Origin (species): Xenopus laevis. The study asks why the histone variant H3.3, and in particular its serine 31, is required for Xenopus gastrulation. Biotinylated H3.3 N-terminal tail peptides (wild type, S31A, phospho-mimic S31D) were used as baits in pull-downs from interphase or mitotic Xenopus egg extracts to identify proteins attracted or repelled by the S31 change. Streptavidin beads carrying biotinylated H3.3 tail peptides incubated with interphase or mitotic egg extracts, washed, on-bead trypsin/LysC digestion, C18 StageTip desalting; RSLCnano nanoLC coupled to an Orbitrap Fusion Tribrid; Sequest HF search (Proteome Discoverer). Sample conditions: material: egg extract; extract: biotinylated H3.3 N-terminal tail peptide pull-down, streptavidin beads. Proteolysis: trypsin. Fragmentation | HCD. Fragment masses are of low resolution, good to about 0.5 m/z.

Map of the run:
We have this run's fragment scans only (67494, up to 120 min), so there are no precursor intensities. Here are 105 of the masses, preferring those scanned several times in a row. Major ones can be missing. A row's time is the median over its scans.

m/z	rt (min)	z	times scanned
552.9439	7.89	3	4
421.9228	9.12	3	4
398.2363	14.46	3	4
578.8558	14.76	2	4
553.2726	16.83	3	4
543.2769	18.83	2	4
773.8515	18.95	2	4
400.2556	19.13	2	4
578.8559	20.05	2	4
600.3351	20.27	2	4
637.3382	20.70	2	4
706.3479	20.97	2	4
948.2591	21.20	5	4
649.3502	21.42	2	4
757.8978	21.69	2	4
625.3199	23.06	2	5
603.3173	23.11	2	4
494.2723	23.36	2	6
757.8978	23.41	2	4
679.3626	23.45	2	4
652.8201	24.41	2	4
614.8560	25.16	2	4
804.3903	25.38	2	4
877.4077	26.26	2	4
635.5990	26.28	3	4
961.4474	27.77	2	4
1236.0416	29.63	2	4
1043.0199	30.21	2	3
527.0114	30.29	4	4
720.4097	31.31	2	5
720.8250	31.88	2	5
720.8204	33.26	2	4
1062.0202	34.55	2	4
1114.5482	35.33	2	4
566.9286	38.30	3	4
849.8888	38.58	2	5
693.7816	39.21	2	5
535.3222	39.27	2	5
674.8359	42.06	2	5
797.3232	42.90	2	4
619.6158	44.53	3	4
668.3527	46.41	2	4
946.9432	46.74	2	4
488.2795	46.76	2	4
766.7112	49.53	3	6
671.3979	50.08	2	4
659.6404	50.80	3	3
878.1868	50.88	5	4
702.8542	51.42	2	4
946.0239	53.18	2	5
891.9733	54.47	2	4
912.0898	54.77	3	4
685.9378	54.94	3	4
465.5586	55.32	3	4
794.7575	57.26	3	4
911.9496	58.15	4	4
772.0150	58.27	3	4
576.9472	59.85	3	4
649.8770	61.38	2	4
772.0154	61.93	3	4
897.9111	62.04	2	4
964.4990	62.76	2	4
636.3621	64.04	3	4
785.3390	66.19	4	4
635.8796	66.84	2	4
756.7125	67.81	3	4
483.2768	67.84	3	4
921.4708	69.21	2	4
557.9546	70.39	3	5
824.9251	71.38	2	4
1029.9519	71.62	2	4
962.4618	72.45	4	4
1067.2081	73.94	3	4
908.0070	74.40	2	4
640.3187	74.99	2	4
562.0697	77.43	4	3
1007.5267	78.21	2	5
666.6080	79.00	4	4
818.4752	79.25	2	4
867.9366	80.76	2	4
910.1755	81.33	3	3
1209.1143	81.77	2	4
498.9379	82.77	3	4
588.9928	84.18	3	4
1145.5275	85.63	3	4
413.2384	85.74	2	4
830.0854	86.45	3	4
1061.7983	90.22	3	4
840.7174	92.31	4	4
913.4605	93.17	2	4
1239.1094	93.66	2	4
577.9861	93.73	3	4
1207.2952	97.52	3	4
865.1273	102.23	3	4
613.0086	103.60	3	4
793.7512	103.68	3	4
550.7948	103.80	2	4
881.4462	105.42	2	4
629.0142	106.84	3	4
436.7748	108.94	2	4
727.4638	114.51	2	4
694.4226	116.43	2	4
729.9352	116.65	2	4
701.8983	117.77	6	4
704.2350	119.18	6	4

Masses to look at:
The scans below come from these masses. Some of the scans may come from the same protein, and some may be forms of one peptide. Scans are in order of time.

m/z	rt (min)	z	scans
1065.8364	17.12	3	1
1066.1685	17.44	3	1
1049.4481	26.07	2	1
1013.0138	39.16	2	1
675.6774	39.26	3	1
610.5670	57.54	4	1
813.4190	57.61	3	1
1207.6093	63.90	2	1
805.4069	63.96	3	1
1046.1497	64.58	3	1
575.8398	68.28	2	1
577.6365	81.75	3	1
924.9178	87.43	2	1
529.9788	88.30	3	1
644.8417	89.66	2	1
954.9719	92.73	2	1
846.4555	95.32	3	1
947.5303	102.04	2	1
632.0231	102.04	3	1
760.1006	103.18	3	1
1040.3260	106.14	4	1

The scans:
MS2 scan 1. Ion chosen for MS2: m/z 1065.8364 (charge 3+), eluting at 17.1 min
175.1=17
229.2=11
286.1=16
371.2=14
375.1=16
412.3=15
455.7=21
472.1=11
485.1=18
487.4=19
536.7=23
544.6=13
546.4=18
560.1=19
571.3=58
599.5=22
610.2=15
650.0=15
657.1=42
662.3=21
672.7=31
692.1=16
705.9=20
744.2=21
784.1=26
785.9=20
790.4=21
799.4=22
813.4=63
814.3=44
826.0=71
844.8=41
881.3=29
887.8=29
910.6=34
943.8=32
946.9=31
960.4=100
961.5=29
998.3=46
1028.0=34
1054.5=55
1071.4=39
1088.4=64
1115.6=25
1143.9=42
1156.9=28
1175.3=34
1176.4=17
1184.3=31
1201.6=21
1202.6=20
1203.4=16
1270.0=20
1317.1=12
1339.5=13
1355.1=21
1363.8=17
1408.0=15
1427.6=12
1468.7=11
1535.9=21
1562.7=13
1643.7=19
Proposed peptides:
1. ITQQGERPPPTTTQDDNDIQGGGGQNDISR (prob. 0.90)
Fragment matches:
175.1 → y1
375.1 → y3
960.4 → y10
1088.4 → y11
1201.6 → y12
1143.9 → y22^2+
1270.0 → y24^2+
1427.6 → y27^2+
657.1 → b6
813.4 → b7
910.6 → b8
455.7 → b8^2+
1535.9 → b14
826.0 → b15^2+
998.3 → b18^2+
1054.5 → b19^2+
1175.3 → b22^2+
1071.4 → y11-NH3
1643.7 → y16-NH3
961.5 → y10 iso1
1202.6 → y12 iso1

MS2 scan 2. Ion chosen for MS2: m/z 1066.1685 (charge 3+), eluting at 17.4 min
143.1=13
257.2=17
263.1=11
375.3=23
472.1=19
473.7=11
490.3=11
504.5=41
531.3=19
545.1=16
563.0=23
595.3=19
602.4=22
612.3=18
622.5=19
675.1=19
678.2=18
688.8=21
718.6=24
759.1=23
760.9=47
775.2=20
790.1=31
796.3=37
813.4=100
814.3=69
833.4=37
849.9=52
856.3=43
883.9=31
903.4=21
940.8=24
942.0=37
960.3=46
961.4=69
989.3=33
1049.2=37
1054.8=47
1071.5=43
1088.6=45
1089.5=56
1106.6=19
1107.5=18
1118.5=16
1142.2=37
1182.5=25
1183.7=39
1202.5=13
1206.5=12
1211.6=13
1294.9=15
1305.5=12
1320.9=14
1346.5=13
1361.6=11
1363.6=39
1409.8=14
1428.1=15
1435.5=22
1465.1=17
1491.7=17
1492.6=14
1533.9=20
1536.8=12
Proposed peptides:
1. ITQQGERPPPTTTQDDNDIQGGGGQNDISR with an M+1 precursor (prob. 0.25)
2. ITQQGERPPPTTTQ(+0.98)DDNDIQGGGGQNDISR (prob. 0.20)
3. ITQQGERPPPTTTQDDNDIQGGGGQN(+0.98)DISR (prob. 0.10)
4. ITQQGERPPPTTTQDDN(+0.98)DIQGGGGQNDISR (prob. 0.05)
Fragment matches under the best match:
375.3 → y3
490.3 → y4
903.4 → y9
960.3 → y10
1088.6 → y11
545.1 → y11^2+
813.4 → b7
504.5 → b9^2+
883.9 → b16^2+
940.8 → b17^2+
1054.8 → b19^2+
1118.5 → b20^2+

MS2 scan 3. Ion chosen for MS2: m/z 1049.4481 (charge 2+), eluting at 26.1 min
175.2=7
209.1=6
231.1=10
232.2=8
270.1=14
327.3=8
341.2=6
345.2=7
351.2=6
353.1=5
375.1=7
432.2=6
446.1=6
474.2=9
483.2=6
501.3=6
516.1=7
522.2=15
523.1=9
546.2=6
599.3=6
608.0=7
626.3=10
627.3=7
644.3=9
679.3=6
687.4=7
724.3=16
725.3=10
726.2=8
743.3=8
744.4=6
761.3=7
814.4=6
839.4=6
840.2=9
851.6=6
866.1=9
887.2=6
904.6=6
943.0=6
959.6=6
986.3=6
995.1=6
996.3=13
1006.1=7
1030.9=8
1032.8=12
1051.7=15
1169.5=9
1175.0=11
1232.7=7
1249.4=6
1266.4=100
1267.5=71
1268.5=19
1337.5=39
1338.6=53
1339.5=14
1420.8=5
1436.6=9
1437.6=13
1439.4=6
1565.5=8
Proposed peptides:
1. STVGSTEVAPNSEDSDSMER (prob. 0.99)
Fragment matches:
175.2 → y1
522.2 → y4
724.3 → y6
839.4 → y7
1169.5 → y10
1266.4 → y11
1337.5 → y12
1436.6 → y13
1565.5 → y14
1006.1 → y19^2+
345.2 → b4
432.2 → b5
761.3 → b8
1249.4 → y11-NH3
270.1 → b3-H2O
327.3 → b4-H2O
644.3 → b7-H2O
743.3 → b8-H2O
814.4 → b9-H2O
1267.5 → y11 iso1

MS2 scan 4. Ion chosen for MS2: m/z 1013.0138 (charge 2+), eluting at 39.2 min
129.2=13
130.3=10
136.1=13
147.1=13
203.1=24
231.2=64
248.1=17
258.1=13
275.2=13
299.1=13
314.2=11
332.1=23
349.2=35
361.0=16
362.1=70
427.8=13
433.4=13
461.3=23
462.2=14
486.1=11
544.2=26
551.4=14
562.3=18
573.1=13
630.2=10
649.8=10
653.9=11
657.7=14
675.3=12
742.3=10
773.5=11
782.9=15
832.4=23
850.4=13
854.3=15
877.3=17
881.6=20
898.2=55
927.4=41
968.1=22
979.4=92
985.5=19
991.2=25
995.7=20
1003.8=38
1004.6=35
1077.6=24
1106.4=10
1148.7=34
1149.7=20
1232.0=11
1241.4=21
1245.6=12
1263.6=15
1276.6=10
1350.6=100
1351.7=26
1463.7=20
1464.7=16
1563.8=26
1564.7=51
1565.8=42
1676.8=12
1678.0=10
Proposed peptides:
1. TEMVTISDATQRTEITTK (prob. 0.99)
Fragment matches:
147.1 → y1
248.1 → y2
349.2 → y3
1077.6 → y9
1148.7 → y10
1263.6 → y11
1350.6 → y12
1463.7 → y13
1564.7 → y14
832.4 → y15^2+
898.2 → y16^2+
231.2 → b2
362.1 → b3
461.3 → b4
562.3 → b5
675.3 → b6
877.3 → b8
1563.8 → b14
1676.8 → b15
129.2 → y1-H2O
544.2 → b5-H2O
203.1 → a2
433.4 → a4
1003.8 → precursor-H2O^2+
1149.7 → y10 iso1
1351.7 → y12 iso1
1464.7 → y13 iso1
1565.8 → y14 iso1

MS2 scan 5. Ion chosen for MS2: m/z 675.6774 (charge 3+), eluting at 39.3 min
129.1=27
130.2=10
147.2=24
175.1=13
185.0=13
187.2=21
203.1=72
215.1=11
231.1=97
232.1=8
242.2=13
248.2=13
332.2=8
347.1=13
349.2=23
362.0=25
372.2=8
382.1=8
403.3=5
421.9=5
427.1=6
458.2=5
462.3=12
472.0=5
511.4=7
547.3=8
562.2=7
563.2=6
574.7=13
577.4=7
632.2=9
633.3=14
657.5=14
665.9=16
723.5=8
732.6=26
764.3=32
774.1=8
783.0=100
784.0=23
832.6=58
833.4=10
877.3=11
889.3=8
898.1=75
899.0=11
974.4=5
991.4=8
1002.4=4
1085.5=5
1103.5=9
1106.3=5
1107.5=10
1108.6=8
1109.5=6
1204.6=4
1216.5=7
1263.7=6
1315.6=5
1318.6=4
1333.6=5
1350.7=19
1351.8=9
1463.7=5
Same neutral mass as scan 4, in a different charge state and at about the same time. Shared peaks include scan 4's y1, y2, y3, y11, y12, y13, y15^2+ and y16^2+.
Proposed peptides:
1. TEMVTISDATQRTEITTK (prob. 0.99)
Fragment matches:
147.2 → y1
248.2 → y2
349.2 → y3
175.1 → y3^2+
462.3 → y4
574.7 → y10^2+
1263.7 → y11
632.2 → y11^2+
421.9 → y11^3+
1350.7 → y12
1463.7 → y13
732.6 → y13^2+
783.0 → y14^2+
832.6 → y15^2+
898.1 → y16^2+
231.1 → b2
362.0 → b3
562.2 → b5
877.3 → b8
1333.6 → b12
129.1 → y1-H2O
332.2 → y3-NH3
723.5 → y13-H2O^2+
1315.6 → b12-H2O
203.1 → a2
774.1 → y14-H2O^2+ or b14-NH3^2+
1351.8 → y12 iso1

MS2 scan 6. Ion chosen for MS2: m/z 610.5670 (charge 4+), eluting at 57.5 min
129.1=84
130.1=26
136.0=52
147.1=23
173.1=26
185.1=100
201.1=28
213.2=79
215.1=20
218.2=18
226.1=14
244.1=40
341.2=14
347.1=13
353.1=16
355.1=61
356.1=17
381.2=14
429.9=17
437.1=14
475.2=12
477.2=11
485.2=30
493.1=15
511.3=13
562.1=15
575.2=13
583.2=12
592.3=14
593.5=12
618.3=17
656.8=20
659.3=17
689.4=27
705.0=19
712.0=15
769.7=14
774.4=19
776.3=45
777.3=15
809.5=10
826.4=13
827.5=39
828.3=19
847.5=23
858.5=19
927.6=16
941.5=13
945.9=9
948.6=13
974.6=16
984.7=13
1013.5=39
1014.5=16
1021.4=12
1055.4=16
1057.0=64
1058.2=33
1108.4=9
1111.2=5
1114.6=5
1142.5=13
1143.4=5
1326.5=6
Proposed peptides:
1. IVISGDSDIDHDEALAQAIKEAK with an M+1 precursor (prob. 0.99)
Fragment matches:
147.1 → y1
218.2 → y2
347.1 → y3
475.2 → y4
659.3 → y6
858.5 → y8
927.6 → y17^2+
1013.5 → y19^2+
1057.0 → y20^2+
213.2 → b2
1111.2 → b21^2+
129.1 → y1-H2O
201.1 → y2-NH3
185.1 → a2
429.9 → y12^3+ or y8^2+
826.4 → b16^2+ or y15^2+

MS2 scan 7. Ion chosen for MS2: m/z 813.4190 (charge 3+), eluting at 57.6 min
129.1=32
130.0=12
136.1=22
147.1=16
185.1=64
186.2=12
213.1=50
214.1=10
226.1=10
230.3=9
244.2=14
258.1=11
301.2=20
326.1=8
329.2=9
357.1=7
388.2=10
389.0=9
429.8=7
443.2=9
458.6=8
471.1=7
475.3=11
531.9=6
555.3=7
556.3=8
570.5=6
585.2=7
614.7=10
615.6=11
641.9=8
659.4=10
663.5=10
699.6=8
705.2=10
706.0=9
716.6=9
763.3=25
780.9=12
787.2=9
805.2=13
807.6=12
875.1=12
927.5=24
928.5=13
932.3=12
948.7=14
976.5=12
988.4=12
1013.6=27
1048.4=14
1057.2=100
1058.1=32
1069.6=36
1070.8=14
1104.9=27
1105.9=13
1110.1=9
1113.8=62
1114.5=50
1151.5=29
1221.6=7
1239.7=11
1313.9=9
Proposed peptides:
1. IVISGDSDIDHDEALAQAIKEAK (prob. 0.90)
Fragment matches:
147.1 → y1
475.3 → y4
659.4 → y6
927.5 → y17^2+
1013.6 → y19^2+
1057.2 → y20^2+
705.2 → y20^3+
1113.8 → y21^2+
213.1 → b2
326.1 → b3
585.2 → b6
129.1 → y1-H2O
329.2 → y3-H2O
570.5 → y5-H2O
875.1 → y16-H2O^2+
185.1 → a2
787.2 → b8 or y7
807.6 → precursor-H2O^3+

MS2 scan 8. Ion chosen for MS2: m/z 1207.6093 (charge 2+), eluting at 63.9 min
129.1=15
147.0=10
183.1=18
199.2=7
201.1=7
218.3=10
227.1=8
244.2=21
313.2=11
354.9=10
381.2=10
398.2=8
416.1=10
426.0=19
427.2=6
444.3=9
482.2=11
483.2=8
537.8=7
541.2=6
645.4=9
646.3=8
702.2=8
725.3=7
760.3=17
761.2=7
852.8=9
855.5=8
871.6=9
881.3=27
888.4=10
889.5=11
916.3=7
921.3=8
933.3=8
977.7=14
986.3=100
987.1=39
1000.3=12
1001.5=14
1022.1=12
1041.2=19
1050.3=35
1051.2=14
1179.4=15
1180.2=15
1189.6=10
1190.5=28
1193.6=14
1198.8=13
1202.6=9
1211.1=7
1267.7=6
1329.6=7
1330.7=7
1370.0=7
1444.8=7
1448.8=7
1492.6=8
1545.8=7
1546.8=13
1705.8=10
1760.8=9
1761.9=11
Proposed peptides:
1. SLDGAPIGGTTDQSLLKDYTYAK (prob. 0.99)
Fragment matches:
147.0 → y1
218.3 → y2
381.2 → y3
482.2 → y4
645.4 → y5
760.3 → y6
888.4 → y7
1001.5 → y8
1329.6 → y11
1444.8 → y12
1545.8 → y13
852.8 → y15^2+
1760.8 → y16
881.3 → y16^2+
986.3 → y18^2+
1050.3 → y20^2+
444.3 → b5
541.2 → b6
129.1 → y1-H2O
1041.2 → y20-H2O^2+
183.1 → b2-H2O
426.0 → b5-H2O
416.1 → a5
1198.8 → precursor-H2O^2+
761.2 → y6 iso1
1330.7 → y11 iso1
1761.9 → y16 iso1

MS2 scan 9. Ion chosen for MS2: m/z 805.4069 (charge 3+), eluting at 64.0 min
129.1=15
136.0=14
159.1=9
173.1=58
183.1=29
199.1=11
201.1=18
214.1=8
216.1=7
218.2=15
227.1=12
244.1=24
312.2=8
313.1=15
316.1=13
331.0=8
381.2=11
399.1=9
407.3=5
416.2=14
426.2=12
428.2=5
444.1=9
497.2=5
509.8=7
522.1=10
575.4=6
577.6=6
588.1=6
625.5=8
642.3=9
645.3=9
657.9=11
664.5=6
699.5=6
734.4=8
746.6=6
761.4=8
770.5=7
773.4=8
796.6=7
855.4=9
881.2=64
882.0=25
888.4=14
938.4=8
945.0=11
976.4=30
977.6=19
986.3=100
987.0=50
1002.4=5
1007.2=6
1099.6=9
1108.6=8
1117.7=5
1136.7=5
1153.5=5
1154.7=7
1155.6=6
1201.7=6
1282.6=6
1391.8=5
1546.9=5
The same neutral mass as scan 8, in a different charge state and at about the same time. Shared peaks include that scan's y2, y3, y5, y7, y16^2+ and y18^2+.
Proposed peptides:
1. SLDGAPIGGTTDQSLLKDYTYAK (prob. 0.90)
Fragment matches:
218.2 → y2
381.2 → y3
645.3 → y5
888.4 → y7
1201.7 → y10
773.4 → y13^2+
881.2 → y16^2+
625.5 → y17^3+
986.3 → y18^2+
657.9 → y18^3+
201.1 → b2
316.1 → b3
129.1 → y1-H2O
183.1 → b2-H2O
426.2 → b5-H2O
1282.6 → b14-H2O
173.1 → a2
416.2 → a5
444.1 → b5 or y11^3+
642.3 → b14-H2O^2+ or b14-NH3^2+
136.0 → imm. Y

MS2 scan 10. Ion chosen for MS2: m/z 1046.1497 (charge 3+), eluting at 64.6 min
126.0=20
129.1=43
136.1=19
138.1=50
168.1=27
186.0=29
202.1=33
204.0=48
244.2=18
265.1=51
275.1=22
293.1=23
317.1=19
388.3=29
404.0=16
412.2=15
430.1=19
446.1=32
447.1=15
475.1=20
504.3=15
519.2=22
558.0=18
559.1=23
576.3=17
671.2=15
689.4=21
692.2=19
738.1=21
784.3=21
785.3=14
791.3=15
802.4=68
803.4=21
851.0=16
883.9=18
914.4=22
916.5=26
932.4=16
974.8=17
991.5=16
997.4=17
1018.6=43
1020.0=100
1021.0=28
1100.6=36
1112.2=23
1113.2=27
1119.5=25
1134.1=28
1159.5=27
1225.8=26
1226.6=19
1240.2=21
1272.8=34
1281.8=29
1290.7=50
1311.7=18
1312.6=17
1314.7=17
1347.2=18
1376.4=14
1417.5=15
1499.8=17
Proposed peptides:
1. NSDEIQNIVEETKLSDSDTSEPSVAEDGK (prob. 0.90)
Fragment matches:
204.0 → y2
519.2 → y5
802.4 → y8
1018.6 → y10
1119.5 → y11
1112.2 → y21^2+
1225.8 → y23^2+
202.1 → b2
317.1 → b3
446.1 → b4
559.1 → b5
914.4 → b8
851.0 → b15^2+
129.1 → y1-H2O
186.0 → y2-H2O
430.1 → y4-H2O
784.3 → b7-NH3 or y8-H2O
803.4 → y8 iso1

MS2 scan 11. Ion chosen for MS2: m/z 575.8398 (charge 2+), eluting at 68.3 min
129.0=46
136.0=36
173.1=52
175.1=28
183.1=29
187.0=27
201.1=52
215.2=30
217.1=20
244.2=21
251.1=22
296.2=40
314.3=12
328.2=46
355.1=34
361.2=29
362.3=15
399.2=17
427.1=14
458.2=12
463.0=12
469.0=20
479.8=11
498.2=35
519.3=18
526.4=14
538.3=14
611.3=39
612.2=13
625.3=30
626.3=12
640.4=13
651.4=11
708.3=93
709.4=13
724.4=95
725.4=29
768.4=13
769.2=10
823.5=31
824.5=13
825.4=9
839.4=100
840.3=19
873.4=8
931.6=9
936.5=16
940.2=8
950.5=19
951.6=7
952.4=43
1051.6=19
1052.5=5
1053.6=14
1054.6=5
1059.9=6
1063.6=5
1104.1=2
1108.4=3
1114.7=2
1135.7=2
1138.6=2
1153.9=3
Proposed peptides:
1. VDLVLLHWR (prob. 0.99)
Fragment matches:
175.1 → y1
361.2 → y2
498.2 → y3
611.3 → y4
724.4 → y5
823.5 → y6
936.5 → y7
469.0 → y7^2+
1051.6 → y8
526.4 → y8^2+
215.2 → b2
328.2 → b3
427.1 → b4
187.0 → a2
399.2 → a4
612.2 → y4 iso1
725.4 → y5 iso1
824.5 → y6 iso1
1052.5 → y8 iso1

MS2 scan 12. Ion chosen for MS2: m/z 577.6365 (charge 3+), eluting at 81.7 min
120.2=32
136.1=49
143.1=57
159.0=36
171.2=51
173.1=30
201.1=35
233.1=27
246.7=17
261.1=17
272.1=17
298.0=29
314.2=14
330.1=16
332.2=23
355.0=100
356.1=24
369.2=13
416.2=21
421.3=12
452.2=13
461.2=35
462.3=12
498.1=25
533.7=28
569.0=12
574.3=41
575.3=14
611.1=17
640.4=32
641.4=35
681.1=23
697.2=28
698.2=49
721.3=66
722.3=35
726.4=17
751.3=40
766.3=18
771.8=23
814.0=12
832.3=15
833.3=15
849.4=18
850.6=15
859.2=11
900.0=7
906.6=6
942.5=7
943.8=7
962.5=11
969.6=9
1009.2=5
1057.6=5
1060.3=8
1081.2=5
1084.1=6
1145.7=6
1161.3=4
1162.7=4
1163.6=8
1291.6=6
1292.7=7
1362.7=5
Proposed peptides:
1. GLTPAEAELQFLENAK (prob. 0.99)
Fragment matches:
332.2 → y3
461.2 → y4
574.3 → y5
721.3 → y6
849.4 → y7
962.5 → y8
1162.7 → y10
1291.6 → y11
1362.7 → y12
171.2 → b2
272.1 → b3
369.2 → b4
640.4 → b7
201.1 → y2-NH3
314.2 → y3-H2O
832.3 → y7-NH3
1145.7 → y10-NH3
143.1 → a2
120.2 → imm. F
462.3 → y4 iso1
575.3 → y5 iso1
722.3 → y6 iso1

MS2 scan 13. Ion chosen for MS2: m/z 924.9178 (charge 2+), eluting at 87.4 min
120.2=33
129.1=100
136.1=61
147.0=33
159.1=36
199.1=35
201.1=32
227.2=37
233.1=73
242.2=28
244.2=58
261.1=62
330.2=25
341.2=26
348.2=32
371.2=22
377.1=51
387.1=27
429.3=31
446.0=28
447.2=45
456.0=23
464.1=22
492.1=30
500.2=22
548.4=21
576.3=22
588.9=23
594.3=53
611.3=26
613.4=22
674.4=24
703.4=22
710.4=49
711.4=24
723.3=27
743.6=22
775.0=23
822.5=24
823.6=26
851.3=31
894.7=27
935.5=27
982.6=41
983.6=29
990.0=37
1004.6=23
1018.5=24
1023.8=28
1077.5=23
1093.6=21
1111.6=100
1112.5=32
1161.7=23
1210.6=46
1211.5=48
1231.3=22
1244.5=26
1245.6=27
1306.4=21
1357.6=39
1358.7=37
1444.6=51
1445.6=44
Proposed peptides:
1. SGPYSFVEMQEFWNK (prob. 0.99)
Fragment matches:
147.0 → y1
261.1 → y2
447.2 → y3
594.3 → y4
723.3 → y5
851.3 → y6
982.6 → y7
1111.6 → y8
1210.6 → y9
1357.6 → y10
1444.6 → y11
242.2 → b3
492.1 → b5
129.1 → y1-H2O
429.3 → y3-H2O
576.3 → y4-H2O
387.1 → b4-H2O
377.1 → a4
464.1 → a5
611.3 → a6
120.2 → imm. F
136.1 → imm. Y
159.1 → imm. W
983.6 → y7 iso1
1112.5 → y8 iso1
1358.7 → y10 iso1
1445.6 → y11 iso1

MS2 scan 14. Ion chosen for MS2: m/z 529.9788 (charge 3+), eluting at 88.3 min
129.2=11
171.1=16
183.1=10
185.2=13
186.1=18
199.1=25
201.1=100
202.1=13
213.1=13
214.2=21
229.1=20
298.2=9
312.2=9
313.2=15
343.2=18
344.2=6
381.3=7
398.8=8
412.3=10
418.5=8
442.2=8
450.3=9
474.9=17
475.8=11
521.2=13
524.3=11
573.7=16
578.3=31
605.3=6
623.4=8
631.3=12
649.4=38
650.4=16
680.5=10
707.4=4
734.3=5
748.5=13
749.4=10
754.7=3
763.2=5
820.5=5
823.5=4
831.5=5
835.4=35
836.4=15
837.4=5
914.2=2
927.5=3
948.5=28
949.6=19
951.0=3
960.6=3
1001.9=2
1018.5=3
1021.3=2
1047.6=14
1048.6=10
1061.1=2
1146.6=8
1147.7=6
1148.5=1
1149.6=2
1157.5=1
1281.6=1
Proposed peptides:
1. DLNVVVLSVAGAFRK (prob. 0.99)
Fragment matches:
450.3 → y3
521.2 → y4
578.3 → y5
649.4 → y6
748.5 → y7
835.4 → y8
418.5 → y8^2+
948.5 → y9
474.9 → y9^2+
1047.6 → y10
1146.6 → y11
573.7 → y11^2+
680.5 → y13^2+
229.1 → b2
343.2 → b3
442.2 → b4
129.2 → y1-H2O
631.3 → y6-H2O
201.1 → a2
650.4 → y6 iso1
836.4 → y8 iso1
949.6 → y9 iso1
1048.6 → y10 iso1
1147.7 → y11 iso1

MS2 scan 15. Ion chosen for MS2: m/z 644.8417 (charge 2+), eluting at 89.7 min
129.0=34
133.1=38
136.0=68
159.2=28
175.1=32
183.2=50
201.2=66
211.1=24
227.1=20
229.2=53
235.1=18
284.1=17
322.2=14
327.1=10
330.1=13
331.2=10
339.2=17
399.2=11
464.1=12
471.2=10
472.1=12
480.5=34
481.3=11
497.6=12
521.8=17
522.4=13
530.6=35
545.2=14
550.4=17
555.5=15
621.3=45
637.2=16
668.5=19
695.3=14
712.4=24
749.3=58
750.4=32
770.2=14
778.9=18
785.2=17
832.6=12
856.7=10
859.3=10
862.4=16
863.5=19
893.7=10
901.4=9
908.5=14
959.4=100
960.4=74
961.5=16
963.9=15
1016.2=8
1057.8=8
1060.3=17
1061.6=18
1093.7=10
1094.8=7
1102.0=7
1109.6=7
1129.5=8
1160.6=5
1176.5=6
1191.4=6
Proposed peptides:
1. DLTPLQAMMLR (prob. 0.99)
Fragment matches:
175.1 → y1
550.4 → y4
621.3 → y5
749.3 → y6
862.4 → y7
959.4 → y8
480.5 → y8^2+
1060.3 → y9
530.6 → y9^2+
229.2 → b2
330.1 → b3
668.5 → b6
211.1 → b2-H2O
201.2 → a2
399.2 → a4
750.4 → y6 iso1
960.4 → y8 iso1

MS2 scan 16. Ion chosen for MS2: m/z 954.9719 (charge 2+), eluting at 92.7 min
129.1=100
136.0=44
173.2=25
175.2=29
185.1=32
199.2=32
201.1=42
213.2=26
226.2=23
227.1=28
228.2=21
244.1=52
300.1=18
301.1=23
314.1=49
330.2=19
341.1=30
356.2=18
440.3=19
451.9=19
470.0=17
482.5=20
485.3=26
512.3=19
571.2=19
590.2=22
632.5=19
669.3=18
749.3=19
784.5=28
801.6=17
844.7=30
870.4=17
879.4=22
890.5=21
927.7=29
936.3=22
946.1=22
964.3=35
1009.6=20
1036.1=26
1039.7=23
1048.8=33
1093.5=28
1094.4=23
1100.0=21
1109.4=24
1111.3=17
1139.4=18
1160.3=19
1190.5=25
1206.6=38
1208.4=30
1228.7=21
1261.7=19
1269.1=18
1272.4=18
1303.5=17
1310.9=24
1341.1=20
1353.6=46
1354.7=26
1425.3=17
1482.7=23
Proposed peptides:
1. AELLEFLESQQESMVR (prob. 0.99)
Fragment matches:
175.2 → y1
749.3 → y6
964.3 → y8
1093.5 → y9
1206.6 → y10
1353.6 → y11
1482.7 → y12
201.1 → b2
314.1 → b3
173.2 → a2
946.1 → precursor-H2O^2+
1094.4 → y9 iso1
1354.7 → y11 iso1

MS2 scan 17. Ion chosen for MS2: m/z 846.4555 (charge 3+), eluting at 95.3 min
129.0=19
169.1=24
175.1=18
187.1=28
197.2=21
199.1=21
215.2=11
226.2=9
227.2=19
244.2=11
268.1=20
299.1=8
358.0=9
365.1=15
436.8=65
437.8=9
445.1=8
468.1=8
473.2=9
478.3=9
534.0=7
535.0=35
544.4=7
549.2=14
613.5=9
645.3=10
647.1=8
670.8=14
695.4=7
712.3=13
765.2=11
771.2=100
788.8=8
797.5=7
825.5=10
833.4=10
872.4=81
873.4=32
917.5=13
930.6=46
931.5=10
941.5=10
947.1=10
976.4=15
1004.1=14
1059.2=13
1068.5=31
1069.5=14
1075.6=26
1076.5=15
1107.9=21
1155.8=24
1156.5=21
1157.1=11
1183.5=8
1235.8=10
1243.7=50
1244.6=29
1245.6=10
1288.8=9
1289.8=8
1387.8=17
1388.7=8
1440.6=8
Proposed peptides:
1. ILPPGLLAYLDSTDPVPEKDIDR (prob. 0.90)
Fragment matches:
175.1 → y1
872.4 → y7
436.8 → y7^2+
1068.5 → y9
535.0 → y9^2+
1183.5 → y10
534.0 → y14^3+
917.5 → y16^2+
1107.9 → y20^2+
1156.5 → y21^2+
771.2 → y21^3+
227.2 → b2
478.3 → b5
833.4 → b16^2+
1235.8 → b12-H2O
199.1 → a2
1059.2 → y19^2+ or b20-H2O^2+
873.4 → y7 iso1
1069.5 → y9 iso1

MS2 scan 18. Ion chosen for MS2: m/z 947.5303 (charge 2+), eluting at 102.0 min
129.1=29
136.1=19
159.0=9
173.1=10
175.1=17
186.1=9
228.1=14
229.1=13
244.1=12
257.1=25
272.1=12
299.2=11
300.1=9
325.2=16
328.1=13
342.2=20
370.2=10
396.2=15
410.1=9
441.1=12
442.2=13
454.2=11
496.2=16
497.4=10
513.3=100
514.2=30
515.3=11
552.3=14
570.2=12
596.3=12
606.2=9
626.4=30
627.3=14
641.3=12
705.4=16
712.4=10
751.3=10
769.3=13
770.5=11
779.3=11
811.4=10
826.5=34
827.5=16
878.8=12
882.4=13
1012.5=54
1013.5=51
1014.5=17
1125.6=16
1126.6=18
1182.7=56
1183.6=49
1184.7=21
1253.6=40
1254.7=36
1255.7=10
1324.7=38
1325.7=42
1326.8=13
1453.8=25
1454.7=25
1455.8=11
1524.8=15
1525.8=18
Proposed peptides:
1. LGGAAAEAAGIWSIIPLQR (prob. 0.99)
Fragment matches:
175.1 → y1
513.3 → y4
626.4 → y5
826.5 → y7
1012.5 → y8
1125.6 → y9
1182.7 → y10
1253.6 → y11
1324.7 → y12
1453.8 → y13
1524.8 → y14
228.1 → b3
299.2 → b4
370.2 → b5
441.1 → b6
570.2 → b7
641.3 → b8
712.4 → b9
769.3 → b10
882.4 → b11
496.2 → y4-NH3
552.3 → b7-H2O
751.3 → b10-H2O
342.2 → a5
159.0 → imm. W
514.2 → y4 iso1
627.3 → y5 iso1
827.5 → y7 iso1
1183.6 → y10 iso1
1254.7 → y11 iso1
1454.7 → y13 iso1

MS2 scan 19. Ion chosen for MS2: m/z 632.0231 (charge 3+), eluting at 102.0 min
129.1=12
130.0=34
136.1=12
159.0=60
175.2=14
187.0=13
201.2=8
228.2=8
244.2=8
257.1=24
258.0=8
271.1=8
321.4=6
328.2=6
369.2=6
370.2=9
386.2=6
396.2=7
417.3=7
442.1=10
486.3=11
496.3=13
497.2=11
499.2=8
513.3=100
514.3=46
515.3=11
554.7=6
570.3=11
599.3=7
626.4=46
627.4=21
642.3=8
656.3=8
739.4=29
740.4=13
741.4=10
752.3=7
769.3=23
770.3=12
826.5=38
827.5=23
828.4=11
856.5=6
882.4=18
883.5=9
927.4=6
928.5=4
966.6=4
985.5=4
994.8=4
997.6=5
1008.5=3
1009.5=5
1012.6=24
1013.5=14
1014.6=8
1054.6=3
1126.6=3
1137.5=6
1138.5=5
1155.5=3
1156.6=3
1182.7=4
Same neutral mass as scan 18, at another charge and at about the same time. Recurring here: that scan's b10, b11, y1, y4, y5, y7, y8 and y10.
Proposed peptides:
1. LGGAAAEAAGIWSIIPLQR (prob. 0.99)
Fragment matches:
175.2 → y1
513.3 → y4
257.1 → y4^2+
626.4 → y5
739.4 → y6
826.5 → y7
1012.6 → y8
1182.7 → y10
228.2 → b3
570.3 → b7
769.3 → b10
882.4 → b11
442.1 → b11^2+
1155.5 → b13
496.3 → y4-NH3
1137.5 → b13-H2O
271.1 → a4
370.2 → b5 or y6^2+
159.0 → imm. W
514.3 → y4 iso1
740.4 → y6 iso1
770.3 → b10 iso1
827.5 → y7 iso1
883.5 → b11 iso1
1013.5 → y8 iso1
1138.5 → b13-H2O iso1

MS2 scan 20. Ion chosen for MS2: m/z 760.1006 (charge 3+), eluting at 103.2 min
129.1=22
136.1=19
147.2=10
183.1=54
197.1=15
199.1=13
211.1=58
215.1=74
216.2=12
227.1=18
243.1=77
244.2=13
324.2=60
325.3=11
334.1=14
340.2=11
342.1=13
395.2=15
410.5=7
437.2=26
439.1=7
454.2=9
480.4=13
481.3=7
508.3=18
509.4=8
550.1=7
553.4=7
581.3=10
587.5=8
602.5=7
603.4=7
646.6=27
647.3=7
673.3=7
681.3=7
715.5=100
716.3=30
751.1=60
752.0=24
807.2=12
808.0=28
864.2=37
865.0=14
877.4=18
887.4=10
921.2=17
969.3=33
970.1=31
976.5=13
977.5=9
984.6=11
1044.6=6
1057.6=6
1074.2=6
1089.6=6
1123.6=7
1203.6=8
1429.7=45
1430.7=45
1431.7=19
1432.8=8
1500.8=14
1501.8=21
Proposed peptides:
1. ELVPLLLAPENLVEKEISGSK (prob. 0.99)
Fragment matches:
147.2 → y1
877.4 → y8
976.5 → y9
1089.6 → y10
1203.6 → y11
1429.7 → y13
715.5 → y13^2+
1500.8 → y14
751.1 → y14^2+
807.2 → y15^2+
864.2 → y16^2+
969.3 → y18^2+
646.6 → y18^3+
243.1 → b2
342.1 → b3
129.1 → y1-H2O
324.2 → b3-H2O
647.3 → b6-H2O
215.1 → a2
977.5 → y9 iso1
1430.7 → y13 iso1

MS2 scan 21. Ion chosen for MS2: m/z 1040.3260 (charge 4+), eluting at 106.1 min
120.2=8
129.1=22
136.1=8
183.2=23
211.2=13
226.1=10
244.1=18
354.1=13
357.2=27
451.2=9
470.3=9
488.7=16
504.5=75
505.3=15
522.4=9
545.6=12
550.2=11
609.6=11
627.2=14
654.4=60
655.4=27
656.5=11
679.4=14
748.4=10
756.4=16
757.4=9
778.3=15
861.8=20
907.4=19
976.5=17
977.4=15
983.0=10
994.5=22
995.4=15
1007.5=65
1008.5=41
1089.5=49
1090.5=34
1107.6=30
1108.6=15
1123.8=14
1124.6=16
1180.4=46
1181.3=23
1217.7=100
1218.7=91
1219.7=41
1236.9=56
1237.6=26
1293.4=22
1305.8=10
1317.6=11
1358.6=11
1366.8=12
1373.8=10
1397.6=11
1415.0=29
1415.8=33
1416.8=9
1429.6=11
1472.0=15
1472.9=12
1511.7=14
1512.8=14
Proposed peptides:
1. NAQHVEVESIPLPDLPHAPSNILIQDIPLPGAQPPSILK (prob. 0.90)
Fragment matches:
654.4 → y6
1007.5 → y10
504.5 → y10^2+
1217.7 → y12
609.6 → y12^2+
451.2 → b4
226.1 → b4^2+
550.2 → b5
679.4 → b6
778.3 → b7
907.4 → b8
994.5 → b9
1107.6 → b10
1317.6 → b12
1123.8 → b21^2+
1180.4 → b22^2+
1293.4 → b24^2+
1415.0 → b26^2+
129.1 → y1-H2O
976.5 → b9-H2O
1089.5 → b10-H2O
1397.6 → b13-NH3
1511.7 → b14-H2O
1236.9 → b23^2+ or y35^3+
655.4 → y6 iso1
995.4 → b9 iso1
1008.5 → y10 iso1
1090.5 → b10-H2O iso1
1108.6 → b10 iso1
1218.7 → y12 iso1

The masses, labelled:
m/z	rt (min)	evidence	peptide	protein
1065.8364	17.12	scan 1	ITQQGERPPPTTTQDDNDIQGGGGQNDISR	Vasodilator-stimulated phosphoprotein (A0A8J1LNH7)
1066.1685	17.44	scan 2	ITQQGERPPPTTTQDDNDIQGGGGQNDISR with an M+1 precursor (only a guess)	Vasodilator-stimulated phosphoprotein (A0A8J1LNH7), if the peptide is right
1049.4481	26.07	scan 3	STVGSTEVAPNSEDSDSMER	Vasodilator-stimulated phosphoprotein (A0A8J1LNH7)
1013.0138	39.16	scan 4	TEMVTISDATQRTEITTK	epb41l2.L
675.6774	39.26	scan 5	TEMVTISDATQRTEITTK	epb41l2.L
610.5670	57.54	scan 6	IVISGDSDIDHDEALAQAIKEAK with an M+1 precursor	epb41l2.L
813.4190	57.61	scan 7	IVISGDSDIDHDEALAQAIKEAK	epb41l2.L
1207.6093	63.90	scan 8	SLDGAPIGGTTDQSLLKDYTYAK	epb41l2.L
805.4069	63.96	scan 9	SLDGAPIGGTTDQSLLKDYTYAK	epb41l2.L
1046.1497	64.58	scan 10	NSDEIQNIVEETKLSDSDTSEPSVAEDGK	epb41l2.L
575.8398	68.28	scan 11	VDLVLLHWR	dnajc13.S
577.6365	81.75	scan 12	GLTPAEAELQFLENAK	epb41l2.L
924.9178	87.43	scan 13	SGPYSFVEMQEFWNK	dnajc13.S
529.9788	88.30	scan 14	DLNVVVLSVAGAFRK	atl2
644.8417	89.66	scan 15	DLTPLQAMMLR	wbp11.S
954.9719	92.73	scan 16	AELLEFLESQQESMVR	dnajc13.S
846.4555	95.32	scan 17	ILPPGLLAYLDSTDPVPEKDIDR	dnajc13.S
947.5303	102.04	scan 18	LGGAAAEAAGIWSIIPLQR	Nucleoside diphosphate kinase, mitochondrial (A0A974C0T0)
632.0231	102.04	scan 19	LGGAAAEAAGIWSIIPLQR	Nucleoside diphosphate kinase, mitochondrial (A0A974C0T0)
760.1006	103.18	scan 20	ELVPLLLAPENLVEKEISGSK	atl2
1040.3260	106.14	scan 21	NAQHVEVESIPLPDLPHAPSNILIQDIPLPGAQPPSILK	wbp11.S

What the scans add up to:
- Scans 1 and 3: 2 peptides of Vasodilator-stimulated phosphoprotein (LOC108700560, A0A8J1LNH7). These scans cover residues 270-299 and 314-333 of its 367 residues. Scan 2 may belong here too.
- Scans 4, 5, 6, 7, 8, 9, 10 and 12: 5 peptides of Band 4.1-like protein 2 isoform X1 (epb41l2.L, A0A8J1KNI1). These scans cover residues 372-387, 538-560, 884-912, 1072-1089 and 1155-1177 of its 1203 residues.
- Scans 11, 13, 16 and 17: 4 peptides of DnaJ homolog subfamily C member 13 isoform X1 (dnajc13.S, A0A8J0VMZ4). These scans cover residues 655-677, 719-727, 991-1005 and 1654-1669 of its 2244 residues.
- Scans 14 and 20: 2 peptides of Atlastin-2 (atl2, Q6GN29). These scans cover residues 80-94 and 314-334 of its 569 residues.
- Scans 15 and 21: 2 peptides of MGC81512 protein (wbp11.S, Q6NTV3). These scans cover residues 130-168 and 324-334 of its 635 residues.